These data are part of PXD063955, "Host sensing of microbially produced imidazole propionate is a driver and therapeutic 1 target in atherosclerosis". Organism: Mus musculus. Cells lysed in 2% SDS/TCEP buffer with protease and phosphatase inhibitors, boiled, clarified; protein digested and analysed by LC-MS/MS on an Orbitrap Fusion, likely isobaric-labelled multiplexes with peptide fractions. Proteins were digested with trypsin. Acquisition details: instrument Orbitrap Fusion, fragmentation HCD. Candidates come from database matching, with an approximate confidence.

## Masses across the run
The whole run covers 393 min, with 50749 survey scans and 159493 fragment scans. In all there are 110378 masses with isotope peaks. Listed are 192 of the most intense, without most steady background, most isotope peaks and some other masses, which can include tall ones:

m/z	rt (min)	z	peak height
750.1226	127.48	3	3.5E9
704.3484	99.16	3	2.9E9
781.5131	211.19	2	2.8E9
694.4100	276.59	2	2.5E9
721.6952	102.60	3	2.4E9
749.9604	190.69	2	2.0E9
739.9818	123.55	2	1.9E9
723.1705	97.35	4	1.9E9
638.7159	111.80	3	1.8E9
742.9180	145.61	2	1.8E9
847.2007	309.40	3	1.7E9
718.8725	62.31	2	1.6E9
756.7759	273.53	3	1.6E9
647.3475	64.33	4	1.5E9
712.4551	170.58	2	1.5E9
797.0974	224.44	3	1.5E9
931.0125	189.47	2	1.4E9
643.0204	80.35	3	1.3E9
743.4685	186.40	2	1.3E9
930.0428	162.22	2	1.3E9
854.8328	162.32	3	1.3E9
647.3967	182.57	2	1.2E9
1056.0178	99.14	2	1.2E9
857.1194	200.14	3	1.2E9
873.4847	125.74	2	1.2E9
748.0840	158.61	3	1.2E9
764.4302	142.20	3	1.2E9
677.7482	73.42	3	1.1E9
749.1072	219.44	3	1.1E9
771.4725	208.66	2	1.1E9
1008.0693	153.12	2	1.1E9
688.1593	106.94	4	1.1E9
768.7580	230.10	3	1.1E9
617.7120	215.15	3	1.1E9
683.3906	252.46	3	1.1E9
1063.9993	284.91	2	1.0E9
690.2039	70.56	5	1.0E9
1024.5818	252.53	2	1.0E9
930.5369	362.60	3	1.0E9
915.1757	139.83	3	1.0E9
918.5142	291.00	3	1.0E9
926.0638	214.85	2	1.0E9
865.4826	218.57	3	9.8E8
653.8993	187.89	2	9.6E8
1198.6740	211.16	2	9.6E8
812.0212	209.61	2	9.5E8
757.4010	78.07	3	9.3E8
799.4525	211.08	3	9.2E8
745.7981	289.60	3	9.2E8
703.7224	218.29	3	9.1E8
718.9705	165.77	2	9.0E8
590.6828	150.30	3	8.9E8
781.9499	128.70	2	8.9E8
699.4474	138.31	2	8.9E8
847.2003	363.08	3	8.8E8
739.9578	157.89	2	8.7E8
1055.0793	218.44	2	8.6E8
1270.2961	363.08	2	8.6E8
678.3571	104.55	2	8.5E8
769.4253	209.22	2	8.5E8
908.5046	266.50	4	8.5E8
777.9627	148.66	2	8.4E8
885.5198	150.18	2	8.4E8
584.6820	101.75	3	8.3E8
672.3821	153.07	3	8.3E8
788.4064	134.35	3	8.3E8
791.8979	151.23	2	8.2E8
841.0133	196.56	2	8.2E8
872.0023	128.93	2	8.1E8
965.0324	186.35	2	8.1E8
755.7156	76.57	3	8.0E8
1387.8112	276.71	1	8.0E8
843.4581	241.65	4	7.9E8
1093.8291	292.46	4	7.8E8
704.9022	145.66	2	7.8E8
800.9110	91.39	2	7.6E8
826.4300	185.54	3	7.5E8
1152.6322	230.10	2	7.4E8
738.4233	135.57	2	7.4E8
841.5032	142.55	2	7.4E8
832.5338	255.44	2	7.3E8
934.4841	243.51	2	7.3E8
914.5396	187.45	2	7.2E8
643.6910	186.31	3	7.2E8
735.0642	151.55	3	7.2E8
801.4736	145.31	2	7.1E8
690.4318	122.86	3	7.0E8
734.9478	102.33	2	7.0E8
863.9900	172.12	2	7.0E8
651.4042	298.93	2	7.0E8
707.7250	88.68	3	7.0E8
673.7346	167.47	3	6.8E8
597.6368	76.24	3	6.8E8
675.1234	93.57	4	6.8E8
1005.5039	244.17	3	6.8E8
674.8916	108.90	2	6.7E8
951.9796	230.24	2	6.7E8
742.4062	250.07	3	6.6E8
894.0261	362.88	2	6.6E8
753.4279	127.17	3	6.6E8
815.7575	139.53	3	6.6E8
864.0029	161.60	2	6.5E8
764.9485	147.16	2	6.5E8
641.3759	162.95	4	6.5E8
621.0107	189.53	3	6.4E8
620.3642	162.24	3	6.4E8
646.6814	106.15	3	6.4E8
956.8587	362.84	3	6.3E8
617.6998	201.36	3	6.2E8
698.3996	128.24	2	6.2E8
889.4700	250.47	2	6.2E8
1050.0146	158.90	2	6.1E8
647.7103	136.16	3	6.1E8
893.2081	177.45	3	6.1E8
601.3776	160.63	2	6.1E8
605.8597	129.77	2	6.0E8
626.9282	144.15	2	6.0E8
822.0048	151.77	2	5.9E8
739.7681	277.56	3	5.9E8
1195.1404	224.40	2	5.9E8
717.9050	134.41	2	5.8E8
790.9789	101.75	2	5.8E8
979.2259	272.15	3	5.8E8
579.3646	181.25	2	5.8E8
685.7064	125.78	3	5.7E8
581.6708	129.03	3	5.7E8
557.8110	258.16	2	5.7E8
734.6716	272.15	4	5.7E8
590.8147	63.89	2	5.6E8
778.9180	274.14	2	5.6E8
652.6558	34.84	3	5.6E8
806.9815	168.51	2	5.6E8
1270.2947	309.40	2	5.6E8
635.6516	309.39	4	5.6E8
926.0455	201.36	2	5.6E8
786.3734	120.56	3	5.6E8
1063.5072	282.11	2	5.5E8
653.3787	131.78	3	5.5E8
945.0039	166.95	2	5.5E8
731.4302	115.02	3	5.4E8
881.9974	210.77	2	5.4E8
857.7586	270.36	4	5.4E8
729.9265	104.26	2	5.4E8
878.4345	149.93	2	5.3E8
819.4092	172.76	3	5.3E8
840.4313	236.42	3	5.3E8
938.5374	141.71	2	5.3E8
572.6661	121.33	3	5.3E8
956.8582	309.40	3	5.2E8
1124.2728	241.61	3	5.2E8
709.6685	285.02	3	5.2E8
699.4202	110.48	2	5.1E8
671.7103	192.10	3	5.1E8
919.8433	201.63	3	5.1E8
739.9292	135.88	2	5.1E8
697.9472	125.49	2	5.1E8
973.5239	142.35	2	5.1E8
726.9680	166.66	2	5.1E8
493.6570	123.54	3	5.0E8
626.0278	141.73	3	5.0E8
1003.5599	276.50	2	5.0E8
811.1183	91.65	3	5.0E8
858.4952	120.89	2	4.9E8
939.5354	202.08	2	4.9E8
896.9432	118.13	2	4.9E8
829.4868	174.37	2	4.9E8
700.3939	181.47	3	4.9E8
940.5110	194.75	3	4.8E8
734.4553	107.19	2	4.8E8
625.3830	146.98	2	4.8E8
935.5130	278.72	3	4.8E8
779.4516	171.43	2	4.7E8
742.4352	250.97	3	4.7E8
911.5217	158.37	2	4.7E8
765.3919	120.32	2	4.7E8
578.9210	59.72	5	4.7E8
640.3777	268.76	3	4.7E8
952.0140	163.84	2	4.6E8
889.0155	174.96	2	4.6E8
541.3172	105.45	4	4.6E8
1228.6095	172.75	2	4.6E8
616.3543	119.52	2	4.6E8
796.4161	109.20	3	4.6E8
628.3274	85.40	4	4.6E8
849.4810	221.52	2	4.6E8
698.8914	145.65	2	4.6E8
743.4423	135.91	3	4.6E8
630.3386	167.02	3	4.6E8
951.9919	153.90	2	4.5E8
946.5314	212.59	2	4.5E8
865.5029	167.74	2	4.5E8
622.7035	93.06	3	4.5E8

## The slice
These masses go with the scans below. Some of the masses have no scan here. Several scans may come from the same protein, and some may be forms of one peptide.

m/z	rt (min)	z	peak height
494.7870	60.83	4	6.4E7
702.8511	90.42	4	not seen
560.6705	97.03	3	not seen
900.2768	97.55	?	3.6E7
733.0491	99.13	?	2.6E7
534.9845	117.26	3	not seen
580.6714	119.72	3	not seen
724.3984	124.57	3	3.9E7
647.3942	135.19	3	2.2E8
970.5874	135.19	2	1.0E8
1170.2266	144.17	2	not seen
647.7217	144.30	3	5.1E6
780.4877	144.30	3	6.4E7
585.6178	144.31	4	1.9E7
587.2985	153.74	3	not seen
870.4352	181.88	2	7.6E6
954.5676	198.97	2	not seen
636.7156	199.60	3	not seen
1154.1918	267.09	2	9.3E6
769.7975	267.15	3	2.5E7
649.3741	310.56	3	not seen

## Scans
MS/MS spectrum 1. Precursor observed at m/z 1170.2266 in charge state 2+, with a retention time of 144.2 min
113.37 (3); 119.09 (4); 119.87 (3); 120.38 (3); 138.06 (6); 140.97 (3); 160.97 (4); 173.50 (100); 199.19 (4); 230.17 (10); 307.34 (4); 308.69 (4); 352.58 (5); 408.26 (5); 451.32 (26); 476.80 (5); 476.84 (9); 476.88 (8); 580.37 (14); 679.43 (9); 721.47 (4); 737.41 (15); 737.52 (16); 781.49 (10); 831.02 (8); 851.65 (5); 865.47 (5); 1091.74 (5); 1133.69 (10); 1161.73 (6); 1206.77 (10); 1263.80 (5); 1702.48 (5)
First choice: [TMTpro]-K[TMTpro]ILQDGGLQVVEK[TMTpro]
Conf.: 99%
Competing matches: none close
From: D-3-phosphoglycerate dehydrogenase (Phgdh, Q61753)
Annotated peaks:
y1	451.32
y2	580.37
y3	679.43
b1	737.52
b9^2+	781.49
b10^2+	831.02
b4	1091.74
y8	1133.69
precursor-NH3^2+	1161.73
b5	1206.77
b6	1263.80

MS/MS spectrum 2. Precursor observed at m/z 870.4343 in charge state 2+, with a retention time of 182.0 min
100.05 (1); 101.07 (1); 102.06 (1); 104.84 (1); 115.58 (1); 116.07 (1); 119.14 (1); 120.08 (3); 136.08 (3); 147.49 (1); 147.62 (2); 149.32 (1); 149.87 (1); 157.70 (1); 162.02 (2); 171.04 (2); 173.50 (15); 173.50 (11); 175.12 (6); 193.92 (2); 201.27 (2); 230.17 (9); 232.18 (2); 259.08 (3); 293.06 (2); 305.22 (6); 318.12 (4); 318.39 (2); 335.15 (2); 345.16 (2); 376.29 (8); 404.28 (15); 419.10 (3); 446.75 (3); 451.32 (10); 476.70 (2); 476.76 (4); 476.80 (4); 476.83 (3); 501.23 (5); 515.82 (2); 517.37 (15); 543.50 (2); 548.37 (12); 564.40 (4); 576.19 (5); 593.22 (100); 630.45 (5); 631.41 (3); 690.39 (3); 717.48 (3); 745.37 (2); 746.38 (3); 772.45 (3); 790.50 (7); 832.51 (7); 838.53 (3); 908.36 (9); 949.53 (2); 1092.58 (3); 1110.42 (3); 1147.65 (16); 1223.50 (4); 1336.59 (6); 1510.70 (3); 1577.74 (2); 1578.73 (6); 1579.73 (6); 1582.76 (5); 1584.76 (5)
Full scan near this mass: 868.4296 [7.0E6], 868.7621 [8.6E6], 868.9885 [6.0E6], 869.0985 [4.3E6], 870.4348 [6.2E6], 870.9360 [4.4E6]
First choice: unidentified

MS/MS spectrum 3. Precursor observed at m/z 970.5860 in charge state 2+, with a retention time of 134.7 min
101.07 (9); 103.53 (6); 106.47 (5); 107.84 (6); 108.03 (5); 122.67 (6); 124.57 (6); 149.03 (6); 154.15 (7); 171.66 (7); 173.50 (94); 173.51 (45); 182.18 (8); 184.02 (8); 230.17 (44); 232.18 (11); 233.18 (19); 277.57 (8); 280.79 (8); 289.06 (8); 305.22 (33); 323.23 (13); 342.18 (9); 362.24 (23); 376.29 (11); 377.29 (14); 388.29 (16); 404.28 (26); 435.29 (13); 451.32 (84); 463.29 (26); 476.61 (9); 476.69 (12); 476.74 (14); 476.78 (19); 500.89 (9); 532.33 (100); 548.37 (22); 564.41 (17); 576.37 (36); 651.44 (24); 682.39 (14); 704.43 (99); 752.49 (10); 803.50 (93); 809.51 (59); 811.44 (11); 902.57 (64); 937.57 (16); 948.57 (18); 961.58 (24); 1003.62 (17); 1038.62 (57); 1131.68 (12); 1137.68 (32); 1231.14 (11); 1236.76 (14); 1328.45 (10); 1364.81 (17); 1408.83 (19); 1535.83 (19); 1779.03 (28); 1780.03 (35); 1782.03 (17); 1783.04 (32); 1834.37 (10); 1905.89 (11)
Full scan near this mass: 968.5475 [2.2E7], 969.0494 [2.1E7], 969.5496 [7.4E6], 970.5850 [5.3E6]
First choice: [TMTpro]-GTIQVVTQGTSLK[TMTpro]
Conf.: 99%
Competing matches: none close
From: D-3-phosphoglycerate dehydrogenase (Phgdh, Q61753)
Annotated peaks:
Imm-Q	101.07
cleaved tag	305.22
b1	362.24
a2	435.29
y1	451.32
b2	463.29
a3	548.37
y2	564.41
b3	576.37
y3	651.44
b4	704.43
y4	752.49
b5	803.50
y5	809.51
b6	902.57
y6	937.57
precursor-H2O^2+	961.58
b7	1003.62
y7	1038.62
b8	1131.68
y8	1137.68
y9	1236.76
y10	1364.81

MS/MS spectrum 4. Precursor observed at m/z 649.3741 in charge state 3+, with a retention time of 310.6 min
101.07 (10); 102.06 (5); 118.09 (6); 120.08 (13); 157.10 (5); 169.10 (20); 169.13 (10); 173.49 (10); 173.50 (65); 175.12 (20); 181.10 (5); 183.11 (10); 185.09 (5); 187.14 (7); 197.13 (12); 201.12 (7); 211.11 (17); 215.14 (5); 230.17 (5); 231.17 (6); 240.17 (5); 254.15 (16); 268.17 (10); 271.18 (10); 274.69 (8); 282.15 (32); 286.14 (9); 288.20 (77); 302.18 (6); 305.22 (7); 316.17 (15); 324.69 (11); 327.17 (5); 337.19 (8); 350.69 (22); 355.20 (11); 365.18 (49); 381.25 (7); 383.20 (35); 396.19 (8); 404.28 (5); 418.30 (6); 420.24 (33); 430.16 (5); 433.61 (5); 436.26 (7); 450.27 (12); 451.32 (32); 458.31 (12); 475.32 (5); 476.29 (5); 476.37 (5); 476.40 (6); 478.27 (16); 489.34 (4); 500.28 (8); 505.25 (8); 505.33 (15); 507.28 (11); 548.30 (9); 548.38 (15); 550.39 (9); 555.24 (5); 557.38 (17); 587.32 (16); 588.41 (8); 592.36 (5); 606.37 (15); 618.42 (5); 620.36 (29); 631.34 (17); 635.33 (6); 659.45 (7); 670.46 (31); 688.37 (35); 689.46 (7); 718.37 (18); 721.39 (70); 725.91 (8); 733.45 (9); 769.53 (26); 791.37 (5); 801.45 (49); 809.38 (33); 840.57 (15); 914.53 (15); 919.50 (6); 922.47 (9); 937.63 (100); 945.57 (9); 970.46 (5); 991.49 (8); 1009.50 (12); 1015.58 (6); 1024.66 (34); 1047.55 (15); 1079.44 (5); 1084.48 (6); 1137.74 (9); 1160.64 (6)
First choice: [TMTpro]-N[Deamidated]AGTC[Carbamidomethyl]LSPAVIVGLLR
Conf.: 99%
Competing matches: none close
From: D-3-phosphoglycerate dehydrogenase (Phgdh, Q61753)
Annotated peaks:
y1	175.12
PAV internal	268.17
y2-NH3	271.18
y2	288.20
cleaved tag	305.22
SPAV internal	355.20
PAVI internal	381.25
b1	420.24
y4	458.31
b3	548.30
y5	557.38
b4-H2O	631.34
y6	670.46
y7	769.53
b5-H2O	791.37
b5	809.38
y8	840.57
b6	922.47
y9	937.63
b7-H2O	991.49
b7	1009.50
y10	1024.66
y11	1137.74

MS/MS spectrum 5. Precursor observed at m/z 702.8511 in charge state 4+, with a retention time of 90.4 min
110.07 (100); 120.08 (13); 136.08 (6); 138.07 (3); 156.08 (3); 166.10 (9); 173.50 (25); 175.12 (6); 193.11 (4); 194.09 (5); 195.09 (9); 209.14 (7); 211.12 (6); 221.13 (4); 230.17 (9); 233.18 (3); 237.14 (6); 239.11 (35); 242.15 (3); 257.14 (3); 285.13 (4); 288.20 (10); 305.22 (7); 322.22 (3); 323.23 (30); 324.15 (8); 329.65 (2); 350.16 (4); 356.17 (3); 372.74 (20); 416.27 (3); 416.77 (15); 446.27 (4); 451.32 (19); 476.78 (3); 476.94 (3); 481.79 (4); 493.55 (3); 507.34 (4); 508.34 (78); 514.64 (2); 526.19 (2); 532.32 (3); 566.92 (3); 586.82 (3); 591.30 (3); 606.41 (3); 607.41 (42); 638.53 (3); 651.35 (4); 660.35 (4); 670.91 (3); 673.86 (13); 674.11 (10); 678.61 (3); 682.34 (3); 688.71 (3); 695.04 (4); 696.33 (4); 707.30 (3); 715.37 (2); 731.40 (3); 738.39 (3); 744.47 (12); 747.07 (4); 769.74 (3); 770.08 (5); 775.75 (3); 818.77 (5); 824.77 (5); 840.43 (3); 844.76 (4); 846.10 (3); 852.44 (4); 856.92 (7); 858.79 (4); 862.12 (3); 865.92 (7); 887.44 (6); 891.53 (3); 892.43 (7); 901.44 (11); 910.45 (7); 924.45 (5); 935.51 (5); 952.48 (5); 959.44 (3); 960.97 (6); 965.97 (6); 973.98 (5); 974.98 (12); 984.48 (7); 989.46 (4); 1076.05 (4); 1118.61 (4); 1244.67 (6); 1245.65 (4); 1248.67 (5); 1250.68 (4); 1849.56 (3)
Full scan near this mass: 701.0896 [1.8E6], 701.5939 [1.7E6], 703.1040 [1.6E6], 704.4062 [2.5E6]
First choice: unidentified

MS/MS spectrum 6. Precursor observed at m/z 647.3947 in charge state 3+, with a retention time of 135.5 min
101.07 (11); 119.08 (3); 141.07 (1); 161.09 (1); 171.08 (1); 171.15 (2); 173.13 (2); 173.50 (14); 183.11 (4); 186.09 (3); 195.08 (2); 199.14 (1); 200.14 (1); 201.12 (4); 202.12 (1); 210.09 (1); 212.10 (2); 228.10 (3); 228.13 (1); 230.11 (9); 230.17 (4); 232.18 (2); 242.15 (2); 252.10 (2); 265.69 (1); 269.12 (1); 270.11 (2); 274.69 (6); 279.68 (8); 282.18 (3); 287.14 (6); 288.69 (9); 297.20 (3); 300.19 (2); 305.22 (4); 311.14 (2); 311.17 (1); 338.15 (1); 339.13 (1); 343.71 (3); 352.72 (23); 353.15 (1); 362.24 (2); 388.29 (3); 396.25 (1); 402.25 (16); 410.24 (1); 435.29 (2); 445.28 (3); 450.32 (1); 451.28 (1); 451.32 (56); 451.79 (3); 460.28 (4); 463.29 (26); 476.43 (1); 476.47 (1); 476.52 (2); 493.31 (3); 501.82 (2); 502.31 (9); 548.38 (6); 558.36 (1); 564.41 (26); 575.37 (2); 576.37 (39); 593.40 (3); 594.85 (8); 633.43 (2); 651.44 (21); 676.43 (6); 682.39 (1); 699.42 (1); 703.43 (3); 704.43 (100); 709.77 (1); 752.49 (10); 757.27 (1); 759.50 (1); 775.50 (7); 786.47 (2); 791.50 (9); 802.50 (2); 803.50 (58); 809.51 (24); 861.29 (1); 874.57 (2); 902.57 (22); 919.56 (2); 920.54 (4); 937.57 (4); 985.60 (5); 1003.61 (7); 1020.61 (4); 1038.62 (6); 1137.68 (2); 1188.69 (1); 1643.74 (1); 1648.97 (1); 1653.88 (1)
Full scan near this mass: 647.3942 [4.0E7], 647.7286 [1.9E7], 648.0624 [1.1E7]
The same neutral mass as scan 3, at another charge. The peaks in common include that scan's y1, y2, y3, y4, y5, y6, y7 and y8.
First choice: [TMTpro]-GTIQVVTQGTSLK[TMTpro]
Conf.: 99%
Competing matches: none close
From: D-3-phosphoglycerate dehydrogenase (Phgdh, Q61753)
Annotated peaks:
Imm-Q	101.07
VV-CO internal	171.15
VT-CO internal	173.13
VT-H2O internal	183.11
QG internal	186.09
VV internal	199.14
QV-CO internal	200.14
VT internal	201.12
TQ-CO internal	202.12
TQ-H2O internal	212.10
QV internal	228.13
TQ internal	230.11
IQ internal	242.15
TQG-H2O internal	269.12
VVT-H2O internal	282.18
TQG internal	287.14
VVT internal	300.19
cleaved tag	305.22
b1	362.24
y5-H2O^2+	396.25
a2	435.29
b2-H2O	445.28
y1	451.32
y6-H2O^2+	460.28
b2	463.29
y11^3+	493.31
a3	548.38
b3-H2O	558.36
y2	564.41
b3	576.37
y3-H2O	633.43
y3	651.44
a4	676.43
b4	704.43
y4	752.49
a5	775.50
b5-NH3	786.47
y5-H2O	791.50
b5	803.50
y5	809.51
a6	874.57
b6	902.57
y6-H2O	919.56
y6-NH3	920.54
y6	937.57
b7-H2O	985.60
b7	1003.61
y7-H2O	1020.61
y7	1038.62
y8	1137.68
b9	1188.69

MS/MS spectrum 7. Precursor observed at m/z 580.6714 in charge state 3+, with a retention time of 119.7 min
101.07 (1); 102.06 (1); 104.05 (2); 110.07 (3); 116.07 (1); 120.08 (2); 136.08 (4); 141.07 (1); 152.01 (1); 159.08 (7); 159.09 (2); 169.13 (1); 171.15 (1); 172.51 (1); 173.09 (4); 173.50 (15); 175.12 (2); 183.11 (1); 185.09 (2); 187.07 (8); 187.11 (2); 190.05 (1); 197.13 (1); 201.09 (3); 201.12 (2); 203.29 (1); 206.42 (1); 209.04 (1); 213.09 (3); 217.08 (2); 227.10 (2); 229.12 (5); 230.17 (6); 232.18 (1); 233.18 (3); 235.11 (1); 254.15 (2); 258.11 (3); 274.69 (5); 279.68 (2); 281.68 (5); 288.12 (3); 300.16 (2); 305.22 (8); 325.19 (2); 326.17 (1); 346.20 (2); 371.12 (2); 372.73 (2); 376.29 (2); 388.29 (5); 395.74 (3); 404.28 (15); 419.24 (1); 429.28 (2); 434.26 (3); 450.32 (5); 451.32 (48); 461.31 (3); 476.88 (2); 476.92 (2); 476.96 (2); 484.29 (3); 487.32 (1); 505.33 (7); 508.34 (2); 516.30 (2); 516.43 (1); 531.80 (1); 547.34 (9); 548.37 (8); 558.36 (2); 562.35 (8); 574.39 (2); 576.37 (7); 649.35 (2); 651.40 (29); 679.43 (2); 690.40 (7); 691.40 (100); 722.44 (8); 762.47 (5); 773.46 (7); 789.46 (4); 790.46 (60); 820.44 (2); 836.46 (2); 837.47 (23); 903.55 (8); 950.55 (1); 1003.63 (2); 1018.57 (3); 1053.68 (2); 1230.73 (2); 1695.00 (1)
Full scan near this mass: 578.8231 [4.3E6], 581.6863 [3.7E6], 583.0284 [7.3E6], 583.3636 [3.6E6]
First choice: [TMTpro]-VTADVIN[Deamidated]AAEK[TMTpro]
Conf.: 99%
Competing matches: none close
From: D-3-phosphoglycerate dehydrogenase (Phgdh, Q61753)
Annotated peaks:
Imm-E	102.06
AD-CO internal	159.08
TA internal	173.09
AD internal	187.07
AE internal	201.09
IN[Deamidated]-CO internal	201.12
IN[Deamidated] internal	229.12
N[Deamidated]AA internal	258.11
y2-H2O^2+	281.68
TAD internal	288.12
IN[Deamidated]A internal	300.16
cleaved tag	305.22
a1	376.29
b1	404.28
y5^2+	419.24
y1	451.32
b2-H2O	487.32
b2	505.33
a3	548.37
b3-H2O	558.36
y2-H2O	562.35
b3	576.37
y3	651.40
b4	691.40
y4	722.44
a5	762.47
b5	790.46
y5-NH3	820.44
y5	837.47
b6	903.55
y6	950.55
b7	1018.57

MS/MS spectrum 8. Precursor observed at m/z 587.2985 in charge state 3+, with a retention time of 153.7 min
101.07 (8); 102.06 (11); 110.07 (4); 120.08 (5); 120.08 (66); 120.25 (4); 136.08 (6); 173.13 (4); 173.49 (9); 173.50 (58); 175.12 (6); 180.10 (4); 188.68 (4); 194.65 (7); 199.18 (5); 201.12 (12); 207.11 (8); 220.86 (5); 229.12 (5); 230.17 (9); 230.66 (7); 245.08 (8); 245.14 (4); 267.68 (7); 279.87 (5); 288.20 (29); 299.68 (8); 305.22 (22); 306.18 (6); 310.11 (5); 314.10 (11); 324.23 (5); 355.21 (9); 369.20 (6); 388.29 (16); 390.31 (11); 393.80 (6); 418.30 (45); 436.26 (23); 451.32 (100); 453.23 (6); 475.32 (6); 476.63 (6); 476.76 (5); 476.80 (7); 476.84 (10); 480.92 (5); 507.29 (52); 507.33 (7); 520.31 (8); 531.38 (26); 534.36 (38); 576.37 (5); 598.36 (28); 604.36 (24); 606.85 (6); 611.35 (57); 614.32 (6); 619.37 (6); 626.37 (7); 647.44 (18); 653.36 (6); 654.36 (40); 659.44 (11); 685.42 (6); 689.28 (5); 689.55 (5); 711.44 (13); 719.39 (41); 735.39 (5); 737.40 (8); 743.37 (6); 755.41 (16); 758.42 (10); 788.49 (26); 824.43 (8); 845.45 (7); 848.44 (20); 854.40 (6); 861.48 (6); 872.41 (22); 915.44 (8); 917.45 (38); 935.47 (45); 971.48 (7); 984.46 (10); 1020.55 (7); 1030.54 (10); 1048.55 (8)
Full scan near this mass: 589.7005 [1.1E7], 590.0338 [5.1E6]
First choice: [TMTpro]-MAFTC[Carbamidomethyl]SFC[Carbamidomethyl]K[TMTpro]
Conf.: 99%
Competing matches: none close
From: DBIRD complex subunit ZNF326 (Znf326, O88291)
Annotated peaks:
Imm-F	120.08
cleaved tag	305.22
y2^2+	306.18
b1	436.26
y1	451.32
b2	507.29
y2	611.35
a3	626.37
b3	654.36
b4-H2O	737.40
b4	755.41
y3	758.42
y4	845.45
b5	915.44
b6-H2O	984.46

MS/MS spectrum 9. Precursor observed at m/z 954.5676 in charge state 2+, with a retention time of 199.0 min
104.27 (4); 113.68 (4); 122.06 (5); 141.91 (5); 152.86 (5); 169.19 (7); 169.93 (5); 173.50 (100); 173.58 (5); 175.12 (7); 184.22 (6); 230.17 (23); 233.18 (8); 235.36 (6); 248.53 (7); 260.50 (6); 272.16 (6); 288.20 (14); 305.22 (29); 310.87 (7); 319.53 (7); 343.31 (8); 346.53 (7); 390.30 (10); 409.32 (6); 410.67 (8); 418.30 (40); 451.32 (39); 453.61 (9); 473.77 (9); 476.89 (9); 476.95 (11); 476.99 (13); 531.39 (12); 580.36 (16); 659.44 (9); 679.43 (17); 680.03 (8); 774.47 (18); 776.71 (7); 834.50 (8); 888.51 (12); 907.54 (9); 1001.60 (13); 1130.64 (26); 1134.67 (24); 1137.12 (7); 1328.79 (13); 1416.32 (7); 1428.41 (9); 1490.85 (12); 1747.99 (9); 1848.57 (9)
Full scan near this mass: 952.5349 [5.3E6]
Against scan 1, this peptide measures about 431.32 Da lighter. The peaks in common include scan 1's y1, y2 and y3.
First choice: [TMTpro]-ILQDGGLQ[Deamidated]VVEK[TMTpro]
Conf.: 99%
Competing matches: none close
From: D-3-phosphoglycerate dehydrogenase (Phgdh, Q61753)
Annotated peaks:
cleaved tag	305.22
a1	390.30
b1	418.30
y1	451.32
b2	531.39
y2	580.36
b3	659.44
y3	679.43
b4	774.47
b6	888.51
y5	907.54
b7	1001.60
b8	1130.64
y8	1134.67
b10	1328.79
y11	1490.85

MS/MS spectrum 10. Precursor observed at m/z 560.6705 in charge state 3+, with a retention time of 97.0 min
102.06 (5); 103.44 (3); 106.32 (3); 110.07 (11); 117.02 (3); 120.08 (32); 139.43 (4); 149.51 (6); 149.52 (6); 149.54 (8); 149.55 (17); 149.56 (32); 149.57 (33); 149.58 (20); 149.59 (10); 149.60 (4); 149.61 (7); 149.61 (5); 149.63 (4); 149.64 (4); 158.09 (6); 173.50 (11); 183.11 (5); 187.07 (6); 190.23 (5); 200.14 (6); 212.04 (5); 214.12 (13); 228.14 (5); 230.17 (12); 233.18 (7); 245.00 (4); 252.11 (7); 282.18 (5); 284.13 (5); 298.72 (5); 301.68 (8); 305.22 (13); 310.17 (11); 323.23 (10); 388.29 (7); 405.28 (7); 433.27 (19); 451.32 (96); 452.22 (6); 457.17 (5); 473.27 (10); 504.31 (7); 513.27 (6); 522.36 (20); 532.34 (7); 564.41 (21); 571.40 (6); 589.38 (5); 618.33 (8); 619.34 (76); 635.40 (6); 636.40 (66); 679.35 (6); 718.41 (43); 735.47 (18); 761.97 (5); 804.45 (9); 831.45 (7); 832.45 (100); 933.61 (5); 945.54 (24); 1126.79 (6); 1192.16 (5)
First choice: [TMTpro]-QADVNLVNAK[TMTpro]
Conf.: 99%
Competing matches: none close
From: D-3-phosphoglycerate dehydrogenase (Phgdh, Q61753)
Annotated peaks:
AD internal	187.07
NL-CO internal	200.14
VN internal	214.12
NL internal	228.14
cleaved tag	305.22
a1	405.28
b1	433.27
y1	451.32
b2	504.31
y2	522.36
b3	619.34
y3	636.40
b4	718.41
y4	735.47
a5	804.45
b5	832.45
b6	945.54

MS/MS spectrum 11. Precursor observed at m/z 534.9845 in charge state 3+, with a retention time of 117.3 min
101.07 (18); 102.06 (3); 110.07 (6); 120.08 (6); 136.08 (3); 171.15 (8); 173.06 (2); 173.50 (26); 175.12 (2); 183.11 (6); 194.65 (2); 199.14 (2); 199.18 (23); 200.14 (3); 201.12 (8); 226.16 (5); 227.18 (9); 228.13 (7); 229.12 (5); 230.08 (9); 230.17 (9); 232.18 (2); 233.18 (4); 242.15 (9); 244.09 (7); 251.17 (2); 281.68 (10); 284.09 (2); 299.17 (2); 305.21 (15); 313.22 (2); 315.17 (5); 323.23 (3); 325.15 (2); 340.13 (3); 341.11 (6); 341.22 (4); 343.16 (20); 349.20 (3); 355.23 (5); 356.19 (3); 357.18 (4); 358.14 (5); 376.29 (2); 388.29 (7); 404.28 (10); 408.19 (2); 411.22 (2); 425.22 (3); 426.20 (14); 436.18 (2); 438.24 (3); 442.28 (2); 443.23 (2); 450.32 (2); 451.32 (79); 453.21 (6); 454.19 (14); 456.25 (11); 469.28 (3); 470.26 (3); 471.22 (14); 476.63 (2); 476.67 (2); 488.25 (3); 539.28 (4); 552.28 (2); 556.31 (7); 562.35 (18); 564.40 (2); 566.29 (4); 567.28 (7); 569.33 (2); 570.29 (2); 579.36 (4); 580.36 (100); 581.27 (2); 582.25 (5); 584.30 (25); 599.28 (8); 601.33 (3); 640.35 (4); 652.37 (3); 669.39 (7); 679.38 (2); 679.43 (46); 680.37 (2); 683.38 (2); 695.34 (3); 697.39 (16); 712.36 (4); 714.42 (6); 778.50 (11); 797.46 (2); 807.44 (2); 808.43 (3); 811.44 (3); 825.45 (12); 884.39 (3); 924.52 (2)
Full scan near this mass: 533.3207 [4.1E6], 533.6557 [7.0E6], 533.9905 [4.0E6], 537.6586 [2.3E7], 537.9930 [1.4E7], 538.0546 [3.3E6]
Compared with scan 9, this peptide measures about 305.19 Da lighter. Recurring here: that scan's y1, y2 and y3. Shifted by that mass: that scan's b8 to 825.45.
First choice: ILQDGGLQVVEK[TMTpro]
Conf.: 99%
Competing matches: none close
From: D-3-phosphoglycerate dehydrogenase (Phgdh, Q61753)
Annotated peaks:
Imm-Q	101.07
Imm-E	102.06
VV-CO internal	171.15
DG internal	173.06
VV internal	199.14
a2	199.18
QV-CO internal	200.14
VE-CO internal	201.12
y1^2+	226.16
b2	227.18
QV internal	228.13
VE internal	229.12
DGG internal	230.08
LQ internal	242.15
QD internal	244.09
y2-H2O^2+	281.68
GLQ internal	299.17
cleaved tag	305.21
LQV internal	341.22
DGGL internal	343.16
b3	355.23
GGLQ internal	356.19
LQD internal	357.18
QDGG internal	358.14
y1	451.32
QVVE internal	456.25
b4	470.26
a6	556.31
y2-H2O	562.35
b6-H2O	566.29
b6-NH3	567.28
y2	580.36
b6	584.30
a7	669.39
b7-H2O	679.38
y3	679.43
b7	697.39
y4	778.50
a8	797.46
b8-H2O	807.44
b8-NH3	808.43
b8	825.45
b9	924.52

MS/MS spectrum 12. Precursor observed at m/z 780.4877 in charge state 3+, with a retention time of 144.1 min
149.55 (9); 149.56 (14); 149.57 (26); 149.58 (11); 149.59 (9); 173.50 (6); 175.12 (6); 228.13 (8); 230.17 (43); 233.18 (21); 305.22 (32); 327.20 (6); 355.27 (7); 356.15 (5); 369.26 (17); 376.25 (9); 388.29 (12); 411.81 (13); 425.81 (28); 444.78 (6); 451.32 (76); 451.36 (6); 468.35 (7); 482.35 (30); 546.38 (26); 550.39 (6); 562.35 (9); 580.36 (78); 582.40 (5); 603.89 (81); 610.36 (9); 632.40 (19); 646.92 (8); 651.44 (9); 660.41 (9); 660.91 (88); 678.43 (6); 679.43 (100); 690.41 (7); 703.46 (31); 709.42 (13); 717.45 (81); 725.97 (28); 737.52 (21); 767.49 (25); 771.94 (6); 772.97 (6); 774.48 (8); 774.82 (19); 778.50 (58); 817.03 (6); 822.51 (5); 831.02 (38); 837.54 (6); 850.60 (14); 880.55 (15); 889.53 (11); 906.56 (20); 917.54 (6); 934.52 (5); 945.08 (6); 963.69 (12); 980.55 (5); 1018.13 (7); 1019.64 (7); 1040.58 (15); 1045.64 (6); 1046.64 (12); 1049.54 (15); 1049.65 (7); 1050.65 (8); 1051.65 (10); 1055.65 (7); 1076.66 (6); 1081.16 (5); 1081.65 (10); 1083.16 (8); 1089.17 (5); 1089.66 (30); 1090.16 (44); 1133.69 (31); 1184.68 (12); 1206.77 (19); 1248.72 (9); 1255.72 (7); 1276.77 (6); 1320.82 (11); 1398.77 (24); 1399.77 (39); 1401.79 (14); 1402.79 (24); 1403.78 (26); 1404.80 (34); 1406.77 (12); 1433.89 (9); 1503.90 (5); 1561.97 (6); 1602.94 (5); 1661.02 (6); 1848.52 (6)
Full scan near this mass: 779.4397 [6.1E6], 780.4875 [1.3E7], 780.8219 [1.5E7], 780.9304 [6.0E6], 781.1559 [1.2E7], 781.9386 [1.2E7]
Same neutral mass as scan 1, in a different charge state and at about the same time. Shared peaks include that scan's b1, b5, b10^2+, y1, y2, y3 and y8.
First choice: [TMTpro]-K[TMTpro]ILQDGGLQVVEK[TMTpro]
Conf.: 99%
Competing matches: none close
From: D-3-phosphoglycerate dehydrogenase (Phgdh, Q61753)
Annotated peaks:
QV internal	228.13
cleaved tag	305.22
QVV internal	327.20
b1^2+	369.26
b2^2+	425.81
y5-H2O^2+	444.78
y1	451.32
b3^2+	482.35
b4^2+	546.38
y2-H2O	562.35
y2	580.36
b5^2+	603.89
b6^2+	632.40
b7^2+	660.91
y3	679.43
b8^2+	717.45
b1	737.52
b9-NH3^2+	772.97
precursor-H2O^3+	774.48
precursor-NH3^3+	774.82
y4	778.50
b10-NH3^2+	822.51
b10^2+	831.02
b2	850.60
b11^2+	880.55
y5-NH3	889.53
y5	906.56
b12^2+	945.08
b3	963.69
y6	1019.64
y8	1133.69
b5	1206.77
y9	1248.72
b7	1320.82
b8	1433.89
b9	1561.97
y12	1602.94
b10	1661.02

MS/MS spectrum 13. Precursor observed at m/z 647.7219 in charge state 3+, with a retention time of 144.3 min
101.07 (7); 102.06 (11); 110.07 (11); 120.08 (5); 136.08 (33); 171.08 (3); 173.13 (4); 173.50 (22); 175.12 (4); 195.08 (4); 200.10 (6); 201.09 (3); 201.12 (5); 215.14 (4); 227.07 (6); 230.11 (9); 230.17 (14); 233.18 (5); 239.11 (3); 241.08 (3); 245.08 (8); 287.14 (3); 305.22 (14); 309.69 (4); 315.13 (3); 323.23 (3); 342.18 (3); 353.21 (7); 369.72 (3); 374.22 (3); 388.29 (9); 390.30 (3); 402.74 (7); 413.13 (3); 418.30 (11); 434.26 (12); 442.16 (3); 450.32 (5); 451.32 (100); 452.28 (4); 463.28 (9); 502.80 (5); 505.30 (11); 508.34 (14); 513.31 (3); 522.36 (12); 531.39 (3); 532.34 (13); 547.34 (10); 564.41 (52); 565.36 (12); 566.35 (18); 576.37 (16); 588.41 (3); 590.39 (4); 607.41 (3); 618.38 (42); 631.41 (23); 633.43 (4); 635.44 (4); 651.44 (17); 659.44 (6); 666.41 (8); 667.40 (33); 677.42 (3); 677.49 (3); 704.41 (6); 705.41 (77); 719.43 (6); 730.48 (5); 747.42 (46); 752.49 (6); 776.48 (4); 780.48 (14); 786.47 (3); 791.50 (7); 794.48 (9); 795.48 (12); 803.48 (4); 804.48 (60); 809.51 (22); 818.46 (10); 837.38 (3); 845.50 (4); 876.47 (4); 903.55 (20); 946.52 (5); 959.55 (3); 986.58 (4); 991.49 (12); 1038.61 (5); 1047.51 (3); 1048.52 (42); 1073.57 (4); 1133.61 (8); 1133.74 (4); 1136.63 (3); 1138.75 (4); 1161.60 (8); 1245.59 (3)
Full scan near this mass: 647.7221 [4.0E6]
Relative to scan 6, the neutral mass is about 0.98 Da heavier. Shared peaks include scan 6's b2, b3, y1, y2, y3, y4, y5 and y7. Shifted by that mass: that scan's b4 to 705.41, b5 to 804.48, b6 to 903.55.
First choice: [TMTpro]-GTIQ[Deamidated]VVTQGTSLK[TMTpro]
Conf.: 99%
Competing matches: none close
From: D-3-phosphoglycerate dehydrogenase (Phgdh, Q61753)
Annotated peaks:
Imm-Q	101.07
TQG internal	287.14
cleaved tag	305.22
y1	451.32
b2	463.28
y2	564.41
b3	576.37
y3-H2O	633.43
y3	651.44
a4	677.42
b4	705.41
y4	752.49
a5	776.48
b5-H2O	786.47
y5-H2O	791.50
b5	804.48
y5	809.51
b6	903.55
b7-H2O	986.58
y7	1038.61

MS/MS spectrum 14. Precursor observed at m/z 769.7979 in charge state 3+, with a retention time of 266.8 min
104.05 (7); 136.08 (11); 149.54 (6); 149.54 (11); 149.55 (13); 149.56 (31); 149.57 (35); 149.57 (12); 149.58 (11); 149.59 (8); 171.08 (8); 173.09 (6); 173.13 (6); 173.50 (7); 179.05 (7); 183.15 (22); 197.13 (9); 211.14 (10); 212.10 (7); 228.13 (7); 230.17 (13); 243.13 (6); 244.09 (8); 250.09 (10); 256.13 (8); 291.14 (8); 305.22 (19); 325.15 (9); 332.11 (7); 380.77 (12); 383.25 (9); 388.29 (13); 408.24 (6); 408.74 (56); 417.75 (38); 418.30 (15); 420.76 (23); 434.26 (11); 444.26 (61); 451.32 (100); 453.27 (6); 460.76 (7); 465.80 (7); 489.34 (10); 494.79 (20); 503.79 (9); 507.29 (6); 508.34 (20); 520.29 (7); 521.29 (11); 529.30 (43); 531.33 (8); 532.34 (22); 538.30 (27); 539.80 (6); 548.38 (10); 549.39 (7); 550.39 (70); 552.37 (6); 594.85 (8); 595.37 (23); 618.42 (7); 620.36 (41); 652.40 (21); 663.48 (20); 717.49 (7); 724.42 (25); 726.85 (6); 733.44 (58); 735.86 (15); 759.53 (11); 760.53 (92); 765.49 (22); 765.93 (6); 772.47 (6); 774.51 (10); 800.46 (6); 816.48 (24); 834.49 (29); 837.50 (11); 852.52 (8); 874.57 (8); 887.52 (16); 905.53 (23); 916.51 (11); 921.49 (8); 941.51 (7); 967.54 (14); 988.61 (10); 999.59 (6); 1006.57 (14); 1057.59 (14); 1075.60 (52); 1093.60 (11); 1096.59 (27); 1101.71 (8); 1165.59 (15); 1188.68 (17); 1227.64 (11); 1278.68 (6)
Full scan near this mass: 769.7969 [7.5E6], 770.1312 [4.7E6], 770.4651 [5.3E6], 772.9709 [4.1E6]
First choice: [TMTpro]-ESVLTATSILNNPIVK[TMTpro]
Conf.: 99%
Competing matches: none close
From: DBIRD complex subunit ZNF326 (Znf326, O88291)
Annotated peaks:
cleaved tag	305.22
y4^2+	380.77
b1	434.26
y1	451.32
b2	521.29
y2	550.39
b3	620.36
y3	663.48
b4	733.44
y4	760.53
b5-H2O	816.48
b5	834.49
y5	874.57
b6-H2O	887.52
b6	905.53
y6	988.61
b7	1006.57
b8-H2O	1075.60
b8	1093.60
b9-H2O	1188.68

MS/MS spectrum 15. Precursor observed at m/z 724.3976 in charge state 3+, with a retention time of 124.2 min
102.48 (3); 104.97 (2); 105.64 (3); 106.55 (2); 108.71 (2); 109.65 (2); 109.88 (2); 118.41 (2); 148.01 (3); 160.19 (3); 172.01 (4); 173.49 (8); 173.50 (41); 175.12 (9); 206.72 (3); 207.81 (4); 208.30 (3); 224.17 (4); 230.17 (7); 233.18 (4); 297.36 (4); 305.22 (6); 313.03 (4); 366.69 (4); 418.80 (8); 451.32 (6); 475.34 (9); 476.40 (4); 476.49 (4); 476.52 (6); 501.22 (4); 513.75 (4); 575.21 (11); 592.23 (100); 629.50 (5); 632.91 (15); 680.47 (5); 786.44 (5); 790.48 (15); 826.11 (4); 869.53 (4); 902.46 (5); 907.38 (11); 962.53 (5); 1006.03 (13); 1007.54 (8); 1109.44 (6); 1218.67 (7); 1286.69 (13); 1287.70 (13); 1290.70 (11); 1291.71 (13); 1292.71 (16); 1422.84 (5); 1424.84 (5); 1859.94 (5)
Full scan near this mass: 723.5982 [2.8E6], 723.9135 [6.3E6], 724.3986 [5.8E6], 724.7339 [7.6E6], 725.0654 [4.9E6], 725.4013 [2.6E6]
First choice: [TMTpro]-K[TMTpro]VLISDSLDPC[Carbamidomethyl]C[Carbamidomethyl]R
Conf.: 99%
Competing matches: none close
From: D-3-phosphoglycerate dehydrogenase (Phgdh, Q61753)
Annotated peaks:
y1	175.12
cleaved tag	305.22
b2^2+	418.80
b3^2+	475.34
y4-NH3	575.21
y4	592.23
b6^2+	632.91
b9^2+	790.48
y7	907.38
y9	1109.44

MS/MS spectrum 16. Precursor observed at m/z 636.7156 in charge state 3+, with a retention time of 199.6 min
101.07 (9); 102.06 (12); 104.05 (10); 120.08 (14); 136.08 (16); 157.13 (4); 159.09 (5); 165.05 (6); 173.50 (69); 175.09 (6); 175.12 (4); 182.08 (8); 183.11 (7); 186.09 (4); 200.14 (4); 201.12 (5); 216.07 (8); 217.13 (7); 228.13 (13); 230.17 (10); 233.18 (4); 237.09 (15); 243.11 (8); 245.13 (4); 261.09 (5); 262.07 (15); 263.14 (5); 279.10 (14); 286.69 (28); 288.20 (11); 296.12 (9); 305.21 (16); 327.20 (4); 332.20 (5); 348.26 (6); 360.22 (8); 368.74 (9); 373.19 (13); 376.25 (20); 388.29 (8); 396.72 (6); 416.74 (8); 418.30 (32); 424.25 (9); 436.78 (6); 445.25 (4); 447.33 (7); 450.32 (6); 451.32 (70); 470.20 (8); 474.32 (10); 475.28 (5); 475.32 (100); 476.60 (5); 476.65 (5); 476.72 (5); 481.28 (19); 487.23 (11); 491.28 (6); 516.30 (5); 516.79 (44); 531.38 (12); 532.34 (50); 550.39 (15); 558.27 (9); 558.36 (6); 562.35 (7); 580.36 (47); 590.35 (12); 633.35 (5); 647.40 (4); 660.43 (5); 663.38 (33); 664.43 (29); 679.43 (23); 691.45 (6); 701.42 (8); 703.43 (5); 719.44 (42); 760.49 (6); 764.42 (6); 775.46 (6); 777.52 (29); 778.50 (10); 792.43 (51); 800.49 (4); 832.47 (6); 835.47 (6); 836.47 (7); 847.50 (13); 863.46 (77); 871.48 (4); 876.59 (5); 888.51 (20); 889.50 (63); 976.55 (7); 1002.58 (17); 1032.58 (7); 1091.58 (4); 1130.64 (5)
Same neutral mass as scan 9, in a different charge state. A modification may sit on another residue here, which would move the fragments between the two sites. Shared peaks include that scan's b1, b2, b8, y1, y2 and y3.
First choice: [TMTpro]-ILQ[Deamidated]DGGLQVVEK[TMTpro]
Conf.: 99%
Competing matches: none close
From: D-3-phosphoglycerate dehydrogenase (Phgdh, Q61753)
Annotated peaks:
Imm-Q	101.07
Imm-E	102.06
GGL internal	228.13
cleaved tag	305.21
QVV internal	327.20
b1	418.30
y1	451.32
b2	531.38
y2-H2O	562.35
y2	580.36
b3	660.43
y3	679.43
y4-H2O	760.49
b4	775.46
y4	778.50
b5	832.47
b6-H2O	871.48
b6	889.50
b7	1002.58
b8	1130.64

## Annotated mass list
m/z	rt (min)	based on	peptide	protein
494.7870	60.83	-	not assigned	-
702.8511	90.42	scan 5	not assigned	-
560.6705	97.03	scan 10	[TMTpro]-QADVNLVNAK[TMTpro]	Phgdh
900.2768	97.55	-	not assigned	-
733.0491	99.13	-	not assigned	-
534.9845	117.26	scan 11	ILQDGGLQVVEK[TMTpro]	Phgdh
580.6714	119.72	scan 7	[TMTpro]-VTADVIN[Deamidated]AAEK[TMTpro]	Phgdh
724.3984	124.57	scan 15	[TMTpro]-K[TMTpro]VLISDSLDPC[Carbamidomethyl]C[Carbamidomethyl]R	Phgdh
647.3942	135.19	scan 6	[TMTpro]-GTIQVVTQGTSLK[TMTpro]	Phgdh
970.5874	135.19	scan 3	[TMTpro]-GTIQVVTQGTSLK[TMTpro]	Phgdh
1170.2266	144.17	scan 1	[TMTpro]-K[TMTpro]ILQDGGLQVVEK[TMTpro]	Phgdh
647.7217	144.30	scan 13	[TMTpro]-GTIQ[Deamidated]VVTQGTSLK[TMTpro]	Phgdh
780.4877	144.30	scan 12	[TMTpro]-K[TMTpro]ILQDGGLQVVEK[TMTpro]	Phgdh
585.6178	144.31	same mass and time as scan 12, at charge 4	[TMTpro]-K[TMTpro]ILQDGGLQVVEK[TMTpro]	Phgdh
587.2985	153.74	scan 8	[TMTpro]-MAFTC[Carbamidomethyl]SFC[Carbamidomethyl]K[TMTpro]	Znf326
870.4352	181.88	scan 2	not assigned	-
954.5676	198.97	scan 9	[TMTpro]-ILQDGGLQ[Deamidated]VVEK[TMTpro]	Phgdh
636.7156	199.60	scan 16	[TMTpro]-ILQ[Deamidated]DGGLQVVEK[TMTpro]	Phgdh
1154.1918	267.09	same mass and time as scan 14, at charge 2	[TMTpro]-ESVLTATSILNNPIVK[TMTpro]	Znf326
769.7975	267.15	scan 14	[TMTpro]-ESVLTATSILNNPIVK[TMTpro]	Znf326
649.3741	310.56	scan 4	[TMTpro]-N[Deamidated]AGTC[Carbamidomethyl]LSPAVIVGLLR	Phgdh

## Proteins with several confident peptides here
- Scans 1, 3, 4, 6, 7, 9, 10, 11, 12, 13, 15 and 16: 7 peptides of D-3-phosphoglycerate dehydrogenase (Phgdh, Q61753). These scans cover residues 8-33, 59-69, 352-380 and 385-394 of its 533 residues.
- Scans 8 and 14: 2 peptides of DBIRD complex subunit ZNF326 (Znf326, O88291). These scans cover residues 310-318 and 444-459 of its 580 residues.